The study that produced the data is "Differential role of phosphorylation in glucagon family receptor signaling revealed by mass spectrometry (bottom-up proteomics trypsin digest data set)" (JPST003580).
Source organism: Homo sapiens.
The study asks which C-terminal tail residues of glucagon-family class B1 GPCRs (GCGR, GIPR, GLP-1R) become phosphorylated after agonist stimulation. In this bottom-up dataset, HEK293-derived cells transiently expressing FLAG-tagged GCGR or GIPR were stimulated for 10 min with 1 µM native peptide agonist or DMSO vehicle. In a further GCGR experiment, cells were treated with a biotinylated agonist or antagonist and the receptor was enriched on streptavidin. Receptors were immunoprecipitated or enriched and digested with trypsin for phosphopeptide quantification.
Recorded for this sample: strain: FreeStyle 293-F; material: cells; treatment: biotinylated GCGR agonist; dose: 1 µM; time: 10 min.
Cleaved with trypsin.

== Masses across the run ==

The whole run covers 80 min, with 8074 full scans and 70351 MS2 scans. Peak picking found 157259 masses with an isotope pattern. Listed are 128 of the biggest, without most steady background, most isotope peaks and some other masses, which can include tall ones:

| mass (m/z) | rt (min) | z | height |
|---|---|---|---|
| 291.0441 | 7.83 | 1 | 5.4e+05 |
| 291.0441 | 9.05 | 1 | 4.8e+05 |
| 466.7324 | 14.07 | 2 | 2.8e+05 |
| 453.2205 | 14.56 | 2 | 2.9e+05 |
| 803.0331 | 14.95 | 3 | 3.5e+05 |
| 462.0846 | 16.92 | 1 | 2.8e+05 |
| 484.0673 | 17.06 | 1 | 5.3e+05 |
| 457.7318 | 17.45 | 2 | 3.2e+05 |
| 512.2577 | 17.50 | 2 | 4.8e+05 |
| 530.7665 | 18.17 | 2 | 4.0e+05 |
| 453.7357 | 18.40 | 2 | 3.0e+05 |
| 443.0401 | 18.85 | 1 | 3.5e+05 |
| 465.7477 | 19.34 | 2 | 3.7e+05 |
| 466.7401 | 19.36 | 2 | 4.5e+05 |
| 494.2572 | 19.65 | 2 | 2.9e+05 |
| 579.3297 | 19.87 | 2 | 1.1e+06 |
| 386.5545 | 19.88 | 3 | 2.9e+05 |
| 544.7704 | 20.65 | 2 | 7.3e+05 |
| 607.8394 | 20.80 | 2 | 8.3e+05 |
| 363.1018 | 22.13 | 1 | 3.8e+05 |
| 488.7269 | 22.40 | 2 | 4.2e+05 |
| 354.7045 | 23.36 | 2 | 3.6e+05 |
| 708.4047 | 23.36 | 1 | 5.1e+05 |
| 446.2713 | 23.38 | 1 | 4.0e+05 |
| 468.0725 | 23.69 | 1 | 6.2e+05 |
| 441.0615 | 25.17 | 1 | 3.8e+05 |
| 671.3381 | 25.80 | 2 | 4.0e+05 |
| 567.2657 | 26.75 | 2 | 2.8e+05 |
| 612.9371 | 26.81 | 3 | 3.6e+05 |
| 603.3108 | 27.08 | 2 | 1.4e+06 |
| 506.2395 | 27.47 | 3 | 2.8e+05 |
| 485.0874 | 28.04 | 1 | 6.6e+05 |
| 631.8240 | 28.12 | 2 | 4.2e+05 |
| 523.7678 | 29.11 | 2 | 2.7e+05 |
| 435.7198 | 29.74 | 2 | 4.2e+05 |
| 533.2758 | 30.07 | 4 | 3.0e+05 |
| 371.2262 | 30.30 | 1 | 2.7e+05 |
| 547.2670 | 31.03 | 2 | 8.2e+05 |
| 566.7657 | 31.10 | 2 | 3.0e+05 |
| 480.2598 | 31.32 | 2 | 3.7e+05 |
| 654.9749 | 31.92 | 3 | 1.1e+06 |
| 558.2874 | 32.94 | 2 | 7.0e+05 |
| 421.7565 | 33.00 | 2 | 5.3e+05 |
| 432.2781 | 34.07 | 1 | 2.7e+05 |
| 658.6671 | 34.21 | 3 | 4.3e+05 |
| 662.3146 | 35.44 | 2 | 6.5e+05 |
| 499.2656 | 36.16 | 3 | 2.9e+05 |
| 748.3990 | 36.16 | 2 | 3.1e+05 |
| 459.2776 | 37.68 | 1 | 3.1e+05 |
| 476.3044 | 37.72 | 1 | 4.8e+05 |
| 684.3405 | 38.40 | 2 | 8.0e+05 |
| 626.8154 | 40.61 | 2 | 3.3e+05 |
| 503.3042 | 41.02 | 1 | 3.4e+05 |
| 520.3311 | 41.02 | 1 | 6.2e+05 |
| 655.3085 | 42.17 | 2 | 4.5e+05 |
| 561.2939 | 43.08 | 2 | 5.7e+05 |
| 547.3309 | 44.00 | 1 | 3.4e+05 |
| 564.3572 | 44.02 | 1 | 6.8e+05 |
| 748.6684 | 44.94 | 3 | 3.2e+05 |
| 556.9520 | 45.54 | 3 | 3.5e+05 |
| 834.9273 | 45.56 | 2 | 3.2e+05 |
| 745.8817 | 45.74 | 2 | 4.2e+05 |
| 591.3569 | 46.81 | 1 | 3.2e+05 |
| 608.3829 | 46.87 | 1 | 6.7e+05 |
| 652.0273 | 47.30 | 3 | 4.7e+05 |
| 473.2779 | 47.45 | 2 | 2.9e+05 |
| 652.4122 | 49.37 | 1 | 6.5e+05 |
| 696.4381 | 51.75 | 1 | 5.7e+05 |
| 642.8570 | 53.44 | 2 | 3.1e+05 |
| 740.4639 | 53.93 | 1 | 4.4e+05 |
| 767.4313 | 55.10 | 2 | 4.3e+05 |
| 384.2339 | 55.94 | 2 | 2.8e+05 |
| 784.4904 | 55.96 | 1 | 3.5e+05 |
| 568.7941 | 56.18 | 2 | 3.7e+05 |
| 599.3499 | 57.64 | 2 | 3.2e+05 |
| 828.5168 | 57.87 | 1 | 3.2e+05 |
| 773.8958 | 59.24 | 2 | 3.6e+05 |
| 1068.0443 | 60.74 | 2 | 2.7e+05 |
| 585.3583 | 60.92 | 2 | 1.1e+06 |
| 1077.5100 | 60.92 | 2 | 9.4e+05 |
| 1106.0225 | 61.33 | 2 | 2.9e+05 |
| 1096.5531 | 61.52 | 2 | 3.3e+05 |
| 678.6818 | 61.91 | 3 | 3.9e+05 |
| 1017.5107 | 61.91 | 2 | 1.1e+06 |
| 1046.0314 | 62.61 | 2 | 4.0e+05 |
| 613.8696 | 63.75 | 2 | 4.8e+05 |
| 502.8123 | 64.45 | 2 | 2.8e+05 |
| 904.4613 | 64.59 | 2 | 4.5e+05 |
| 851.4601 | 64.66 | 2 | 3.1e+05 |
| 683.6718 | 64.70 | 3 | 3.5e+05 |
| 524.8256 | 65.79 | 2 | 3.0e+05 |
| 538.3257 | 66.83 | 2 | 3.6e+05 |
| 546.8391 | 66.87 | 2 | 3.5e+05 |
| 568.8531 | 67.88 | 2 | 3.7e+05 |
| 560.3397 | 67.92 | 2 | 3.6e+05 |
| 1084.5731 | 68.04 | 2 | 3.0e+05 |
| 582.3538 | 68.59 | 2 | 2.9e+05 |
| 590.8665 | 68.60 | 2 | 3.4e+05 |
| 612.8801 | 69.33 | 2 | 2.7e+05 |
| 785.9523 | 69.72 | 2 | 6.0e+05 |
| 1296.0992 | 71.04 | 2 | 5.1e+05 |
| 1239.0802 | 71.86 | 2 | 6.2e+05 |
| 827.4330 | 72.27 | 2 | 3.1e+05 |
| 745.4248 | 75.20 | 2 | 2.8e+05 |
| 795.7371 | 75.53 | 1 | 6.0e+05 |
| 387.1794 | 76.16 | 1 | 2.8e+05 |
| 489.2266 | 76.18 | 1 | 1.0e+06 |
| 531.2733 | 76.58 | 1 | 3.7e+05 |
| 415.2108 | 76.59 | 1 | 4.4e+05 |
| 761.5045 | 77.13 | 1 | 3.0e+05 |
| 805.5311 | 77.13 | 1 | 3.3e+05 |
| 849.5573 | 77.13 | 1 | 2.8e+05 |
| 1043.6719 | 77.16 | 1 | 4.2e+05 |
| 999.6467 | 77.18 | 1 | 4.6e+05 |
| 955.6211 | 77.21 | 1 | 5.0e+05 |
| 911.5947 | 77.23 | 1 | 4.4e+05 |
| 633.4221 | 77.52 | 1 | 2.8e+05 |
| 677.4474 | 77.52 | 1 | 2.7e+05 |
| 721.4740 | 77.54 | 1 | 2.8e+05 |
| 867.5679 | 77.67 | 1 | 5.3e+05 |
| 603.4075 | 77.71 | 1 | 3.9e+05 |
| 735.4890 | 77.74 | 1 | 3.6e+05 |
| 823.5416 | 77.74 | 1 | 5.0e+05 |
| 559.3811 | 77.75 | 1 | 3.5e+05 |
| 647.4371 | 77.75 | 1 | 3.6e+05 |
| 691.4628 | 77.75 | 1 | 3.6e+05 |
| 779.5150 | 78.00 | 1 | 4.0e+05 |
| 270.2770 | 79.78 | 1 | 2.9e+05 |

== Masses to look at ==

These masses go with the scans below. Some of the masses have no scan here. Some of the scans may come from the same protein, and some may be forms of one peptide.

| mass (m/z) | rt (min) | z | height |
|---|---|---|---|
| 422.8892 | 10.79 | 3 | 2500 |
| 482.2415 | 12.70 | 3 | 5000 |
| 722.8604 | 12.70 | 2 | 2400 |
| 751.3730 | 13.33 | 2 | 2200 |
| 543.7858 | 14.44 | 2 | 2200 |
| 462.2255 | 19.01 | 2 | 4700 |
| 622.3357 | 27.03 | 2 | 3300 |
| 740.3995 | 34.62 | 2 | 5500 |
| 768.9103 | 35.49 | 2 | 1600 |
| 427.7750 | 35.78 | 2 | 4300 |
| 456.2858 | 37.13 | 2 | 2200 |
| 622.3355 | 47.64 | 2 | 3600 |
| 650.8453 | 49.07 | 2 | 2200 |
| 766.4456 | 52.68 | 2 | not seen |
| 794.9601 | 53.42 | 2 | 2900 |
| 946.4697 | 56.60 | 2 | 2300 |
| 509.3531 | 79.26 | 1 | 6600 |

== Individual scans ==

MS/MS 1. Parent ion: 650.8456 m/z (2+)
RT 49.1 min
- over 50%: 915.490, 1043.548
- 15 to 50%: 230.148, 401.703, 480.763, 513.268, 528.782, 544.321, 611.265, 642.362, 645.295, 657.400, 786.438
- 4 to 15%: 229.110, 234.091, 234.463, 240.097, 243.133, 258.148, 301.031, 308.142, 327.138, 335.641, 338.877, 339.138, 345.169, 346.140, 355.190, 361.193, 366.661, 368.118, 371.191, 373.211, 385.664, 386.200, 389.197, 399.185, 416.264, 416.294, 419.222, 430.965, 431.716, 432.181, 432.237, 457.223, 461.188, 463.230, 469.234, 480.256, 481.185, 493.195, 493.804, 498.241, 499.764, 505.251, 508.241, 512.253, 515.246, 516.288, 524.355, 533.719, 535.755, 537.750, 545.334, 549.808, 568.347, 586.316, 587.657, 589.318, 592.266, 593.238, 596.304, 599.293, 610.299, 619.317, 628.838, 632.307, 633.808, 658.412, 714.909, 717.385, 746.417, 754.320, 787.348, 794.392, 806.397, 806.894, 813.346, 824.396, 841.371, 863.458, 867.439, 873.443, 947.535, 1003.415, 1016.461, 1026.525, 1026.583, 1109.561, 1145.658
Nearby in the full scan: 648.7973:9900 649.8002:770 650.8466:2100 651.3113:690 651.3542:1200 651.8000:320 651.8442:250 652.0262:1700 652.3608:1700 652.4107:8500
Annotated peaks:
mz,ion
230.148,a2
258.148,b2
371.191,internal-IQE
386.200,b3
416.264,y3
513.268,y8-H2O++
515.246,b4
544.321,y4
657.400,y5
786.438,y6
915.490,y7
1026.525,y8-NH3
1043.548,y8
1109.561,b9-NH3
Match: [Carbamidomethyl]-SIQEELQQLR
Match confidence: 65%
Lower-ranked matches: none

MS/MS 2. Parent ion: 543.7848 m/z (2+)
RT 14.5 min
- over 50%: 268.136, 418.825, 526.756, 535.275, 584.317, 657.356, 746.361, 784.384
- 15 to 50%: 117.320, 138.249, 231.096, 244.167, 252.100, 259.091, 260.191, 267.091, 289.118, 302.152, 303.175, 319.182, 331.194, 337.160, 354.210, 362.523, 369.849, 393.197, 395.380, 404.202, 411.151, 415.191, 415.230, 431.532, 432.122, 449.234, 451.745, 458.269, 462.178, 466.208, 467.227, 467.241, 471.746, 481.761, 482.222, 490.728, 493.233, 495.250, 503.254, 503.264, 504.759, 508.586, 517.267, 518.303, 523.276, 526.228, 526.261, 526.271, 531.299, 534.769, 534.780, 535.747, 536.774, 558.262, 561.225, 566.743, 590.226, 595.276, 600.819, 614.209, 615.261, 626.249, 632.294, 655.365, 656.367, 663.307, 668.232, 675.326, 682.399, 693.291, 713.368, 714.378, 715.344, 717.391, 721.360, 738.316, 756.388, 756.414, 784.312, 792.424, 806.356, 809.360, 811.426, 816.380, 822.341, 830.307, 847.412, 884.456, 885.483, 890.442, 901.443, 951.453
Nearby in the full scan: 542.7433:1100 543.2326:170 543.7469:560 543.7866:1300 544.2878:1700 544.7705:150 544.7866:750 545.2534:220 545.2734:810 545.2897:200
Annotated peaks: nothing assigned
Match: no peptide assigned

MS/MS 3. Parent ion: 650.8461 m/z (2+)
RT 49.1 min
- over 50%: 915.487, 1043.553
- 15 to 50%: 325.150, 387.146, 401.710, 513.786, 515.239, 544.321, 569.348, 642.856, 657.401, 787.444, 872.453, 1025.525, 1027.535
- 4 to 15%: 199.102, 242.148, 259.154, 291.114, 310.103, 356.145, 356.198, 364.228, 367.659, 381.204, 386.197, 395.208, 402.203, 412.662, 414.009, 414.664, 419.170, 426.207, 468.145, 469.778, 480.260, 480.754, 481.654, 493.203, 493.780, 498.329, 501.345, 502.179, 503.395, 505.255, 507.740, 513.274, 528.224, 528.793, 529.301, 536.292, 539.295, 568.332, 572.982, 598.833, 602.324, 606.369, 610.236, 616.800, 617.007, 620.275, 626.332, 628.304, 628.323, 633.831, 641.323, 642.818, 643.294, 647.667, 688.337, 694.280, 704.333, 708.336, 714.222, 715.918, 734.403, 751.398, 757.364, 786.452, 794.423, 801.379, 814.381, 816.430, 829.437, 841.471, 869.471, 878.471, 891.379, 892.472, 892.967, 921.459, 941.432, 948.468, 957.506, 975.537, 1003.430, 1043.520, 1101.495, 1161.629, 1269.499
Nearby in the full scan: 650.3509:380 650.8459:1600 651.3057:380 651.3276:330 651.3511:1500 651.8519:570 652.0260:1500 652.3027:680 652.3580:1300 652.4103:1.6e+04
Annotated peaks:
mz,ion
386.197,b3
387.146,internal-QEE
513.274,y8-H2O++
515.239,b4
544.321,y4
657.401,y5
757.364,b6
786.452,y6
915.487,y7
1025.525,y8-H2O
1043.553,y8
Match: [Carbamidomethyl]-SIQEELQQLR
Match confidence: 70%
Lower-ranked matches: none

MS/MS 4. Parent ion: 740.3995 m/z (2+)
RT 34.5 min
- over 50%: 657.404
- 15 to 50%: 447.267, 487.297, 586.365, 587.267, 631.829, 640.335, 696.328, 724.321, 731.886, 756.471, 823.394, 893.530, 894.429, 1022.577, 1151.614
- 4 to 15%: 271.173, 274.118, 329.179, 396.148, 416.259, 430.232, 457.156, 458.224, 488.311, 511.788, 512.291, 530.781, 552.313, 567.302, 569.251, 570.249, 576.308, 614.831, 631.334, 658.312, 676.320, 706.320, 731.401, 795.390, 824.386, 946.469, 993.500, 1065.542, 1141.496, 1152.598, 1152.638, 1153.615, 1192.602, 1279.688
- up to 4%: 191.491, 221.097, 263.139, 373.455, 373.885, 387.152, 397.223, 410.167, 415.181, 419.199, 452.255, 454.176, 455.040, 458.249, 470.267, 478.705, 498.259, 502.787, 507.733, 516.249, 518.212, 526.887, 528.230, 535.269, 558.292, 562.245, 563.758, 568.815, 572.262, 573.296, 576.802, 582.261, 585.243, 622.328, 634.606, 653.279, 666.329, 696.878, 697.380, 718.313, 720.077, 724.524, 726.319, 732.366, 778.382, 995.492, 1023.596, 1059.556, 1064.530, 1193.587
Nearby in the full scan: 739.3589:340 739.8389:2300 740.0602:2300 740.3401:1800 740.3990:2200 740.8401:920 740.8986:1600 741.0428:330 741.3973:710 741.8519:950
Annotated peaks:
mz,ion
271.173,y2-NH3
329.179,b3
387.152,internal-QEE
396.148,internal-EEH
416.259,y3
430.232,a4
447.267,y8++
458.224,b4
470.267,y4-NH3
487.297,y4
502.787,y9-H2O++
511.788,y9++
567.302,y10-H2O++
569.251,b5-H2O
570.249,b5-NH3
576.308,y10++
586.365,y5
587.267,b5
631.334,y11-H2O++
631.829,y11-NH3++
640.335,y11++
657.404,y6
696.328,a6
696.878,y12++
697.380,y12++ 13C
706.320,b6-H2O
724.321,b6
731.401,precursor-H2O++
731.886,precursor-NH3++
756.471,y7
823.394,b7
893.530,y8
894.429,b8
993.500,b9
1022.577,y9
1064.530,b10
1151.614,y10
1192.602,b11
1279.688,y11
Match: SLQEEHVAVAQLR
Match confidence: 99%
Lower-ranked matches: none

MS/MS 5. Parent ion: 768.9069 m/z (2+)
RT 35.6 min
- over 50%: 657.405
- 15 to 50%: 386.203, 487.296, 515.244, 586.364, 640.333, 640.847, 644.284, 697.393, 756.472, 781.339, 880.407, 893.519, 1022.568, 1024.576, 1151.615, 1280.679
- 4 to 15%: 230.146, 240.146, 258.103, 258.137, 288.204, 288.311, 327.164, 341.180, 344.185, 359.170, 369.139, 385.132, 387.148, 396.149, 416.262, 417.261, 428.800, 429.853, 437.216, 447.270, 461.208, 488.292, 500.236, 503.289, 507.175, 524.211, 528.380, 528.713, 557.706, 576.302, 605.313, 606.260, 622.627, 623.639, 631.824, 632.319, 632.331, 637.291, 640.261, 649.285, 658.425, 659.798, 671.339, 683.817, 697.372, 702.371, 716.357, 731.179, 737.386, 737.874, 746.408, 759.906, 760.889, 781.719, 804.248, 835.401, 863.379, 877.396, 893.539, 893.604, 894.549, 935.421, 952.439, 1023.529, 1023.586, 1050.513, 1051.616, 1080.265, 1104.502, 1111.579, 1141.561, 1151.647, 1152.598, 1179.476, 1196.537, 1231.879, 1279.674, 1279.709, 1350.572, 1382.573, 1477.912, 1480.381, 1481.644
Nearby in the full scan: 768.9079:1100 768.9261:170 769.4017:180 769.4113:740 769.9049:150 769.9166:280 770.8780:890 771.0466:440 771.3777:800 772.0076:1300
Against scan 4, this peptide measures about 57.01 Da heavier. Recurring here: scan 4's y7, y8, y8++, y9, y10, y10++, y11 and y11++. Moved by the same mass: scan 4's b3 to 386.203, b4 to 515.244, b5 to 644.284, b6 to 781.339, b7 to 880.407.
Annotated peaks:
mz,ion
230.146,a2
288.204,y2
369.139,internal-QEE-H2O
386.203,b3
387.148,internal-QEE
396.149,internal-EEH
416.262,y3
447.270,y8++
487.296,y4
500.236,internal-LQEE
515.244,b4
524.211,internal-QEEH
576.302,y10++
586.364,y5
631.824,y11-NH3++
632.319,y11-NH3++ 13C
632.331,y11-NH3++ 13C
640.333,y11++
644.284,b5
657.405,y6
756.472,y7
759.906,precursor-H2O++
781.339,b6
863.379,b7-NH3
880.407,b7
893.539,y8
1022.568,y9
1050.513,b9
1151.615,y10
1279.674,y11
Match: [Carbamidomethyl]-SLQEEHVAVAQLR
Match confidence: 75%
Lower-ranked matches: none

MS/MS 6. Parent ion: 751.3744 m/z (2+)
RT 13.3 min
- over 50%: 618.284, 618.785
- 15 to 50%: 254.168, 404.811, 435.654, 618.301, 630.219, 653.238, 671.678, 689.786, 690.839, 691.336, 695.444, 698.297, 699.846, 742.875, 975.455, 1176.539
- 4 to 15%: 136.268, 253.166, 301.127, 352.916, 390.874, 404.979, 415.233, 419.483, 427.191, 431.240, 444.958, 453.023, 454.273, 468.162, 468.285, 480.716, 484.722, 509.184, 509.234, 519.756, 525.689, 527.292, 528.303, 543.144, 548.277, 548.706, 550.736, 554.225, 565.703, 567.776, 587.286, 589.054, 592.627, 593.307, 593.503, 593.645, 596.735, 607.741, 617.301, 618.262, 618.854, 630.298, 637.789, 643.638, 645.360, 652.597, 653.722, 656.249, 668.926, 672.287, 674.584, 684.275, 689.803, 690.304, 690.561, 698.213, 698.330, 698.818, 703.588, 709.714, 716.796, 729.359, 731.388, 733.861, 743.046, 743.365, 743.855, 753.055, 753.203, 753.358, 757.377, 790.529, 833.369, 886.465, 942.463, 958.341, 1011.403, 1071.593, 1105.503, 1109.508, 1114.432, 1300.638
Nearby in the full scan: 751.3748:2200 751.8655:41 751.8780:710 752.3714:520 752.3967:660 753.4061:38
Annotated peaks: nothing assigned
Match: unidentified

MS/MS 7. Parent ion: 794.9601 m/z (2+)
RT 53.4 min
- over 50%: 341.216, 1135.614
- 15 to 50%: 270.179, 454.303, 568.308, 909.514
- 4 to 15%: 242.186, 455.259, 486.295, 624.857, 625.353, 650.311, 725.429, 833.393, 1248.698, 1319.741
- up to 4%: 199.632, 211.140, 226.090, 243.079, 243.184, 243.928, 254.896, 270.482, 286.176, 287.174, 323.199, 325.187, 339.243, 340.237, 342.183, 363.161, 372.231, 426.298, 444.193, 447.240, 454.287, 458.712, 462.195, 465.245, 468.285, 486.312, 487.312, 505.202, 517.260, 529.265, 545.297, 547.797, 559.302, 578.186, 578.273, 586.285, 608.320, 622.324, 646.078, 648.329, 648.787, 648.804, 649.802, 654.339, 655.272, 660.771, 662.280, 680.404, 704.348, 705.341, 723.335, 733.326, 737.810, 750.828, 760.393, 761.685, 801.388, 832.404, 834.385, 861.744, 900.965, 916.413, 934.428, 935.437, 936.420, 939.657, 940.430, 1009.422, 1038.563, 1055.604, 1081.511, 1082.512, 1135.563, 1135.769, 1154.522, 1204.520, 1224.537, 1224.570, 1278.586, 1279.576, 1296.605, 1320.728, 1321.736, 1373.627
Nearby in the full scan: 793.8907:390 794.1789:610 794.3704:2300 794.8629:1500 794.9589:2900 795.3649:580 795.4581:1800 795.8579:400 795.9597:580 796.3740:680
Annotated peaks:
mz,ion
242.186,a2
270.179,b2
341.216,b3
372.231,y3-NH3
454.303,b4
455.259,y9++
468.285,y4-H2O
486.295,y4
559.302,y11-H2O++
568.308,y11++
624.857,y12++
680.404,b6
725.429,y7
909.514,y9
1038.563,y10
1135.614,y11
1248.698,y12
1319.741,y13
Match: [Carbamidomethyl]-VLALPEPSPAAPTLR
Match confidence: 70%
Lower-ranked matches: none

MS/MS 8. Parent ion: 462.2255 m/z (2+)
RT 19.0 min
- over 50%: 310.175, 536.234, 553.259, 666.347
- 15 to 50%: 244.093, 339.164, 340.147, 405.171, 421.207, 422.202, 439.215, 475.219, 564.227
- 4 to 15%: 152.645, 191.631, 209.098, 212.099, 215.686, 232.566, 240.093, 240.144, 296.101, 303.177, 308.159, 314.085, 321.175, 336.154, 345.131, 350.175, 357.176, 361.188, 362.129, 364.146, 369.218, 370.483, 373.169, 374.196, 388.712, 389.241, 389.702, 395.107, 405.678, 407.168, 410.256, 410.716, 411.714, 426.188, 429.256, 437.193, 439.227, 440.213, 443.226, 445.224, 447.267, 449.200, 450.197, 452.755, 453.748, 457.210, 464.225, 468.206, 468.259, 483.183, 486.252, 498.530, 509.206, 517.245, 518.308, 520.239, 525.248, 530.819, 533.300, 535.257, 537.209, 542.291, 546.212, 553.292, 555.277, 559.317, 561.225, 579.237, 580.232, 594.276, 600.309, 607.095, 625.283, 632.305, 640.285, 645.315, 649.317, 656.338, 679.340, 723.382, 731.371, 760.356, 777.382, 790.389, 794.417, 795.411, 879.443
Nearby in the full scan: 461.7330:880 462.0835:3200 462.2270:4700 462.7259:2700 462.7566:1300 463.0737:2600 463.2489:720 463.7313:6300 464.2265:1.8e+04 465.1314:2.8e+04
Annotated peaks:
mz,ion
240.093,b2-H2O
310.175,y2
339.164,internal-LNE-H2O
357.176,internal-LNE
421.207,y3-H2O
439.215,y3
468.206,b4-NH3
520.239,internal-LNEY
535.257,y4-H2O
536.234,y4-NH3
553.259,y4
649.317,y5-NH3
666.347,y5
777.382,y6-NH3
794.417,y6
Match: EQLNEYK
Match confidence: 99%
Lower-ranked matches: none

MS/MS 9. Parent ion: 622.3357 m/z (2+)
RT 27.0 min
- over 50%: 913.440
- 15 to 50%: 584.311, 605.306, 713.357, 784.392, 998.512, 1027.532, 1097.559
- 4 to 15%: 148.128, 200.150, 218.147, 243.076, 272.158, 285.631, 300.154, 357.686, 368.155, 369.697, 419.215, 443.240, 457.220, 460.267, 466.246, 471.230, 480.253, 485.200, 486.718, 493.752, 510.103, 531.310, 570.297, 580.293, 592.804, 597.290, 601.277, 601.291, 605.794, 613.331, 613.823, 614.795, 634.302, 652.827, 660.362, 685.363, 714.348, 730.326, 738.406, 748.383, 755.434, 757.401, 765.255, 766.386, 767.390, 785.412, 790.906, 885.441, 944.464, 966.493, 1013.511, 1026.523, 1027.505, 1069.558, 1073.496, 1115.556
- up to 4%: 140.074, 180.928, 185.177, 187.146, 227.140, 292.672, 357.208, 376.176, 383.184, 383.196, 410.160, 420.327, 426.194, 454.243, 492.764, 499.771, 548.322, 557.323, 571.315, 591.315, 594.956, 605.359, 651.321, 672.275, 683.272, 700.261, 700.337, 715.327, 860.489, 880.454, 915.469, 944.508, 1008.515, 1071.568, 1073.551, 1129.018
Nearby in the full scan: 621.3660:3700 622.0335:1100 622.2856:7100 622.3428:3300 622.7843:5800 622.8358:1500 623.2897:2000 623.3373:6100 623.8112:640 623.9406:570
Annotated peaks:
mz,ion
218.147,y2
443.240,a3
457.220,b7++
471.230,b3
531.310,y5
584.311,b4
613.331,precursor-H2O++
613.823,precursor-NH3++
660.362,y6
685.363,a5
713.357,b5
755.434,y7-H2O
766.386,b6-H2O
784.392,b6
885.441,y8-NH3
913.440,b7
1008.515,b8-H2O
1013.511,y9-NH3
1026.523,b8
1069.558,a9
1097.559,b9
Match: [Carbamidomethyl]-RQELEAELAK
Match confidence: 85%
Lower-ranked matches: none

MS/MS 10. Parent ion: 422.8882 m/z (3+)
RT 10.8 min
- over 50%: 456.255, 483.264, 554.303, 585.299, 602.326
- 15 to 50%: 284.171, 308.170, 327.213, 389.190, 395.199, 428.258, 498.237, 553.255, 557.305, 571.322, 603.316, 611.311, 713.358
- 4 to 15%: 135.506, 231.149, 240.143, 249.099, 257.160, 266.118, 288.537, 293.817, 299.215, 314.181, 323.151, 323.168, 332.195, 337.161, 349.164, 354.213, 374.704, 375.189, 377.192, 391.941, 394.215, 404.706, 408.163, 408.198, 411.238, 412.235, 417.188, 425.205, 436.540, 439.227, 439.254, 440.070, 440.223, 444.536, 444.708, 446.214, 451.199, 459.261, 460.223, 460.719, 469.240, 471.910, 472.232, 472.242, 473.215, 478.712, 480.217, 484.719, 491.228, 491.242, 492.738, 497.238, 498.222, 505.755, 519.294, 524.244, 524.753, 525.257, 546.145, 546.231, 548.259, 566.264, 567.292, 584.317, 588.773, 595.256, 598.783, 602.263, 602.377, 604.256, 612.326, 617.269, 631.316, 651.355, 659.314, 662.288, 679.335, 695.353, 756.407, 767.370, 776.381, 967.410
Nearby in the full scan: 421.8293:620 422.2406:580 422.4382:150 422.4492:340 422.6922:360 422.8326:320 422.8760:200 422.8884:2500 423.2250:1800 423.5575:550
Annotated peaks:
mz,ion
284.171,y2
299.215,a2
327.213,b2
337.161,internal-AQH
395.199,y3-NH3
408.198,internal-AAQH
412.235,y3
428.258,a3
439.227,b3-NH3
456.255,b3
483.264,y4
554.303,y5
557.305,a4
567.292,b4-H2O
585.299,b4
695.353,b5-H2O
713.358,b5
767.370,b6-NH3
Match: [Carbamidomethyl]-RLEEQAAQHK
Match confidence: 70%
Lower-ranked matches: none

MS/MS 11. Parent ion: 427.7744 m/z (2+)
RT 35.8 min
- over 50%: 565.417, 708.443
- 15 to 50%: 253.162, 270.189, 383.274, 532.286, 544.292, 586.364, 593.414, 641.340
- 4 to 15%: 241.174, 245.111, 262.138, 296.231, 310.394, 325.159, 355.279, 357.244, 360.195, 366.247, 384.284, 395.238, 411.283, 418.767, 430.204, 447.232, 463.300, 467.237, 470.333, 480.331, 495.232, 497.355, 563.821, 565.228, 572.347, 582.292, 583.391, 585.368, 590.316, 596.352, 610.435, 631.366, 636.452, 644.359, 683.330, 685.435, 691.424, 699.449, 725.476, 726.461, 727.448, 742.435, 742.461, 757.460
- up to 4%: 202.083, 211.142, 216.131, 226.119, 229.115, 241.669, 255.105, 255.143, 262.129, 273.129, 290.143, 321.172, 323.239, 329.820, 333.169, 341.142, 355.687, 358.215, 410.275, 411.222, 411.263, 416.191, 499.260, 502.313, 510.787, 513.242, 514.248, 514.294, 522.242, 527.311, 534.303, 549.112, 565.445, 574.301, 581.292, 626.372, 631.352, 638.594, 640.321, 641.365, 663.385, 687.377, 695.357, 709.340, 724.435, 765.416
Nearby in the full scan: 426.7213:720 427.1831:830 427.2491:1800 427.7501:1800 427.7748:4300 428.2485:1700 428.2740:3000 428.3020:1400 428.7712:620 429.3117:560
Annotated peaks:
mz,ion
245.111,y2-NH3
253.162,b2-NH3
262.138,y2
270.189,b2
355.279,a3
366.247,b3-NH3
383.274,b3
418.767,precursor-H2O++
463.300,b4-NH3
480.331,b4
565.417,a5
585.368,y5
593.414,b5
691.424,b6-NH3
708.443,b6
724.435,y6-NH3
Match: LRLPLDK
Match confidence: 85%
Lower-ranked matches: none

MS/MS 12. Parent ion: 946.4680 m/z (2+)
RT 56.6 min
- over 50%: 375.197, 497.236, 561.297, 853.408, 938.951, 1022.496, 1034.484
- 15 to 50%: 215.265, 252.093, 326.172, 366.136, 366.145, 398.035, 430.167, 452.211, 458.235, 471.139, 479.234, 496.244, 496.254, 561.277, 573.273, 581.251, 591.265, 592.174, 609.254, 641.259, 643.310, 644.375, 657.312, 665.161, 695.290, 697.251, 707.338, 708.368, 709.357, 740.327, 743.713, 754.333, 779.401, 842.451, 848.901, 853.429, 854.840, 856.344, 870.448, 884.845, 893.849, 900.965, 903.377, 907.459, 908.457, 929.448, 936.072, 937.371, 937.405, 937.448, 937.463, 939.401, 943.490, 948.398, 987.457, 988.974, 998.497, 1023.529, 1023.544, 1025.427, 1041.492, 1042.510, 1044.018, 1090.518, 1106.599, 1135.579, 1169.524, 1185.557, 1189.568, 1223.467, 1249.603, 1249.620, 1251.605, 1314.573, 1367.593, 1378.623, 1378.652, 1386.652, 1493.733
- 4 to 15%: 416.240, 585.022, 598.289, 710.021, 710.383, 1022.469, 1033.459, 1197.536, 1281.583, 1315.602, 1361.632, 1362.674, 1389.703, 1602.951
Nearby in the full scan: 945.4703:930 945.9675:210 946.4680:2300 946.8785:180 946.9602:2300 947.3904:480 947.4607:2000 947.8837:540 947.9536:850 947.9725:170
Annotated peaks:
mz,ion
375.197,y3
496.254,b4-H2O
497.236,b4-NH3
561.297,y5
643.310,b5
708.368,y6
740.327,b6-NH3
779.401,y7
853.408,b7-NH3
870.448,b7
907.459,y8
908.457,y8 13C
937.448,precursor-H2O++
1022.496,y9
1135.579,y10
1249.620,y11
1314.573,b11-NH3
1361.632,y12-NH3
1378.652,y12
Match: [Carbamidomethyl]-QTNLENLDQAFSVAER
Match confidence: 50%
Lower-ranked matches: none

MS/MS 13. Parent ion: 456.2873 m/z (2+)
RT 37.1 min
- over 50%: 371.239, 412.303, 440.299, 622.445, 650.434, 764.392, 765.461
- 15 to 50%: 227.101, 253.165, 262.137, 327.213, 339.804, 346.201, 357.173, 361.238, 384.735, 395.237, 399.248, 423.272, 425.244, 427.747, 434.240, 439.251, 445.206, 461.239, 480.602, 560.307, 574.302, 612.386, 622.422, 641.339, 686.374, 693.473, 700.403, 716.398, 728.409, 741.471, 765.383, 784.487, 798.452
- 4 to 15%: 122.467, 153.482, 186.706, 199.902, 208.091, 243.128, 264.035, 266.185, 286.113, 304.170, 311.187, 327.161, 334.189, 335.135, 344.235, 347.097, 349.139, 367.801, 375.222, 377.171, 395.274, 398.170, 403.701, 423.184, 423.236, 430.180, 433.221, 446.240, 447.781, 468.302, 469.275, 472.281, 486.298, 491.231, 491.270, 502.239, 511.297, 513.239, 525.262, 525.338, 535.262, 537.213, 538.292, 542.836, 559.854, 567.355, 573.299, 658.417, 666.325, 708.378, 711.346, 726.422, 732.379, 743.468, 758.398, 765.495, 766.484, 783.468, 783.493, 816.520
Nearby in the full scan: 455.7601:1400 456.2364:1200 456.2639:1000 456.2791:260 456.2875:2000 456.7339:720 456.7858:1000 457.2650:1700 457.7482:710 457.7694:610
Compared with scan 11, the neutral mass is about 57.03 Da heavier. The peaks in common include scan 11's y2. Moved by the same mass: that scan's b2 to 327.213, b3 to 440.299, b5 to 650.434, b6 to 765.461.
Annotated peaks:
mz,ion
262.137,y2
327.213,b2
371.239,y6++
375.222,y3
412.303,a3
423.272,b3-NH3
439.251,internal-LPLD
440.299,b3
447.781,precursor-NH3++
472.281,y4
567.355,y5-H2O
650.434,b5
741.471,y6
765.461,b6
Match: [Carbamidomethyl]-LRLPLDK
Match confidence: 85%
Lower-ranked matches: none

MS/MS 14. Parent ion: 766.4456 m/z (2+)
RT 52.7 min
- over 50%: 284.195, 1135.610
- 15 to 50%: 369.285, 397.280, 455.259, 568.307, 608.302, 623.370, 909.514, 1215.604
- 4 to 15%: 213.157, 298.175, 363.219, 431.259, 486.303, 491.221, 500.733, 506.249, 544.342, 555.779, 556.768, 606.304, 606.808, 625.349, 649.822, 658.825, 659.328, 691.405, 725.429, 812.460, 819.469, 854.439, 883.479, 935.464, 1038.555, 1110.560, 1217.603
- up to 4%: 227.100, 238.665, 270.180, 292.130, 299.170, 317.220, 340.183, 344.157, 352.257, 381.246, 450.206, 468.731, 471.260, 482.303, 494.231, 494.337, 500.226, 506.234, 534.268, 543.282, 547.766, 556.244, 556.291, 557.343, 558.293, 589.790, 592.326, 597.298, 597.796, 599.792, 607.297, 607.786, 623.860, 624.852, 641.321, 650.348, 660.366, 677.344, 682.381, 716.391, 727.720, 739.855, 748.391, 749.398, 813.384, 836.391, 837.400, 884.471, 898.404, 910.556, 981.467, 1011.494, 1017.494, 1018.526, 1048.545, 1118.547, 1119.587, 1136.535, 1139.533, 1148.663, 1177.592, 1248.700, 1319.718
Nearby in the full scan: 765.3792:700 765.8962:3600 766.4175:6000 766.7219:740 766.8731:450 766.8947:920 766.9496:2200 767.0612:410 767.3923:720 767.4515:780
Annotated peaks:
mz,ion
213.157,b2
227.100,internal-PE
284.195,b3
340.183,internal-LPE
363.219,y7++
369.285,a4
397.280,b4
455.259,y9++
486.303,y4
494.337,b5
557.343,y5
568.307,y11++
623.370,b6
624.852,y12++
660.366,y13++
725.429,y7
812.460,y8
909.514,y9
1038.555,y10
1135.610,y11
1248.700,y12
1319.718,y13
Match: VLALPEPSPAAPTLR
Match confidence: 99%
Lower-ranked matches: none

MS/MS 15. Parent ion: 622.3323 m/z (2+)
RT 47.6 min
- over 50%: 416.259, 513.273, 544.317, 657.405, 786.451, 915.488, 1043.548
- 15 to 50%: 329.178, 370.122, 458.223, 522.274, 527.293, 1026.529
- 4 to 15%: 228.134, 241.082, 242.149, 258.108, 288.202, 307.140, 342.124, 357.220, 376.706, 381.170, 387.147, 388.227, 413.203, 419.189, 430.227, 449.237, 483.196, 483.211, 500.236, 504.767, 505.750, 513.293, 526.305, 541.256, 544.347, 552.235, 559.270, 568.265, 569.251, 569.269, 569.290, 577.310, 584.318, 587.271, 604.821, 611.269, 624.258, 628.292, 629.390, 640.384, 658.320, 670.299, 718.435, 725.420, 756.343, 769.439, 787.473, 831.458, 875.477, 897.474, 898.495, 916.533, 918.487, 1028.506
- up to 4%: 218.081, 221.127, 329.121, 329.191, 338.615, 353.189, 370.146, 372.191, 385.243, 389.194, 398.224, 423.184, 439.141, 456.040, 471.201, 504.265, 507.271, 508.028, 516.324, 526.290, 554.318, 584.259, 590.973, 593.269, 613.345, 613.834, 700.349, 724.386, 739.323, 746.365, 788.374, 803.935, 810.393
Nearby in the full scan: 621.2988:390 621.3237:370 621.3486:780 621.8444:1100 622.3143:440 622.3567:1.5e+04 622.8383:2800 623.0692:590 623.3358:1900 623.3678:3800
Annotated peaks:
mz,ion
242.149,internal-IQ
258.108,internal-QE
288.202,y2
329.178,b3
387.147,internal-QEE
416.259,y3
430.227,a4
449.237,y7-H2O++
458.223,b4
500.236,internal-IQEE
513.273,y8-H2O++
522.274,y8++
526.305,y4-H2O
527.293,y4-NH3
544.317,y4
559.270,a5
569.251,b5-H2O
587.271,b5
613.834,precursor-NH3++
640.384,y5-NH3
657.405,y5
700.349,b6
786.451,y6
810.393,b7-H2O
897.474,y7-H2O
915.488,y7
1026.529,y8-NH3
1043.548,y8
Match: SIQEELQQLR
Match confidence: 99%
Lower-ranked matches: none

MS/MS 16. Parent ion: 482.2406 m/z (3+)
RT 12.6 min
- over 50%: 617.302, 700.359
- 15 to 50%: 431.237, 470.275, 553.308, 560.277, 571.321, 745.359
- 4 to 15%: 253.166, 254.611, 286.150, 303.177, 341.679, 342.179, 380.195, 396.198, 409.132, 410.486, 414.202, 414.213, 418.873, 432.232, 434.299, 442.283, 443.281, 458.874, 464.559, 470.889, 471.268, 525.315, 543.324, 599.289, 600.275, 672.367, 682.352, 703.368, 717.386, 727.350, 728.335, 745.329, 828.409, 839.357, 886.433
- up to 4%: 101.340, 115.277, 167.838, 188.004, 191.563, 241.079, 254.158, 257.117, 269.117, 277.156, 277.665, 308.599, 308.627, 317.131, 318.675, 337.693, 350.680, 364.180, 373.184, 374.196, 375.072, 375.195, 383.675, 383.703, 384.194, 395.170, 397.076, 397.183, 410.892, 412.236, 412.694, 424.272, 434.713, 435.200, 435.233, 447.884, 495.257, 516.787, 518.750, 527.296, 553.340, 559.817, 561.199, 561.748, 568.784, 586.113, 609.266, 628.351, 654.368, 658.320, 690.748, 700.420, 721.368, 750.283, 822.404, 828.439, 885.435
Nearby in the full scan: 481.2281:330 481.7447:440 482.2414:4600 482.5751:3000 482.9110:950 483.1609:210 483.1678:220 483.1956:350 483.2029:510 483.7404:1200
Annotated peaks:
mz,ion
253.166,b2-NH3
277.156,b5-H2O++
286.150,y2-NH3
303.177,y2
341.679,b6-H2O++
350.680,b6++
364.180,y6-H2O++
373.184,y6++
414.213,y3-NH3
431.237,y3
434.713,b8-NH3++
470.275,b4
543.324,a5
553.308,b5-H2O
560.277,y4
571.321,b5
599.289,y5-H2O
600.275,y5-NH3
617.302,y5
672.367,a6
682.352,b6-H2O
700.359,b6
727.350,y6-H2O
728.335,y6-NH3
745.359,y6
828.409,b7
885.435,b8
Match: LRAETEQGEQQR
Match confidence: 99%
Lower-ranked matches: none

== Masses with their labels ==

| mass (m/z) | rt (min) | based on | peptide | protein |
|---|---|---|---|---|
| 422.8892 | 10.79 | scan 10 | [Carbamidomethyl]-RLEEQAAQHK (uncertain) | PLEC, if the peptide is right |
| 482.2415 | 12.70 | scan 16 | LRAETEQGEQQR | PLEC |
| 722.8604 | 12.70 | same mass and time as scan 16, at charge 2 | LRAETEQGEQQR | PLEC |
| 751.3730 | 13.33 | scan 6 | unassigned | - |
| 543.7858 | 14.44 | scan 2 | unassigned | - |
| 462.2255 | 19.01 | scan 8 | EQLNEYK | PLEC |
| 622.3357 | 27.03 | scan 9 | [Carbamidomethyl]-RQELEAELAK | PLEC |
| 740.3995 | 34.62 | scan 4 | SLQEEHVAVAQLR | PLEC |
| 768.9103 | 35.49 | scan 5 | [Carbamidomethyl]-SLQEEHVAVAQLR (uncertain) | PLEC, if the peptide is right |
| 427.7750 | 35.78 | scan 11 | LRLPLDK | PLEC |
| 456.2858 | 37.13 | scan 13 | [Carbamidomethyl]-LRLPLDK | PLEC |
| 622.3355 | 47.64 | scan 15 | SIQEELQQLR | PLEC |
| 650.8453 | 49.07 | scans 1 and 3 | [Carbamidomethyl]-SIQEELQQLR (uncertain) | PLEC, if the peptide is right |
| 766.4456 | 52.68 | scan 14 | VLALPEPSPAAPTLR | PLEC |
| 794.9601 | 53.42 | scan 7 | [Carbamidomethyl]-VLALPEPSPAAPTLR (uncertain) | PLEC, if the peptide is right |
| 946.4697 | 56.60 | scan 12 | [Carbamidomethyl]-QTNLENLDQAFSVAER (only a guess) | PLEC, if the peptide is right |
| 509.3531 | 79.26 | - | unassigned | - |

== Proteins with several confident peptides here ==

- Scans 4, 8, 9, 11, 13, 14, 15 and 16: 7 peptides of Plectin (PLEC, Q15149). These scans cover residues 909-915, 1144-1150, 1187-1201, 1554-1563, 1732-1744, 1855-1866 and 1887-1896 of its 4684 residues. Scans 1, 3, 5, 7, 10 and 12 may belong here too.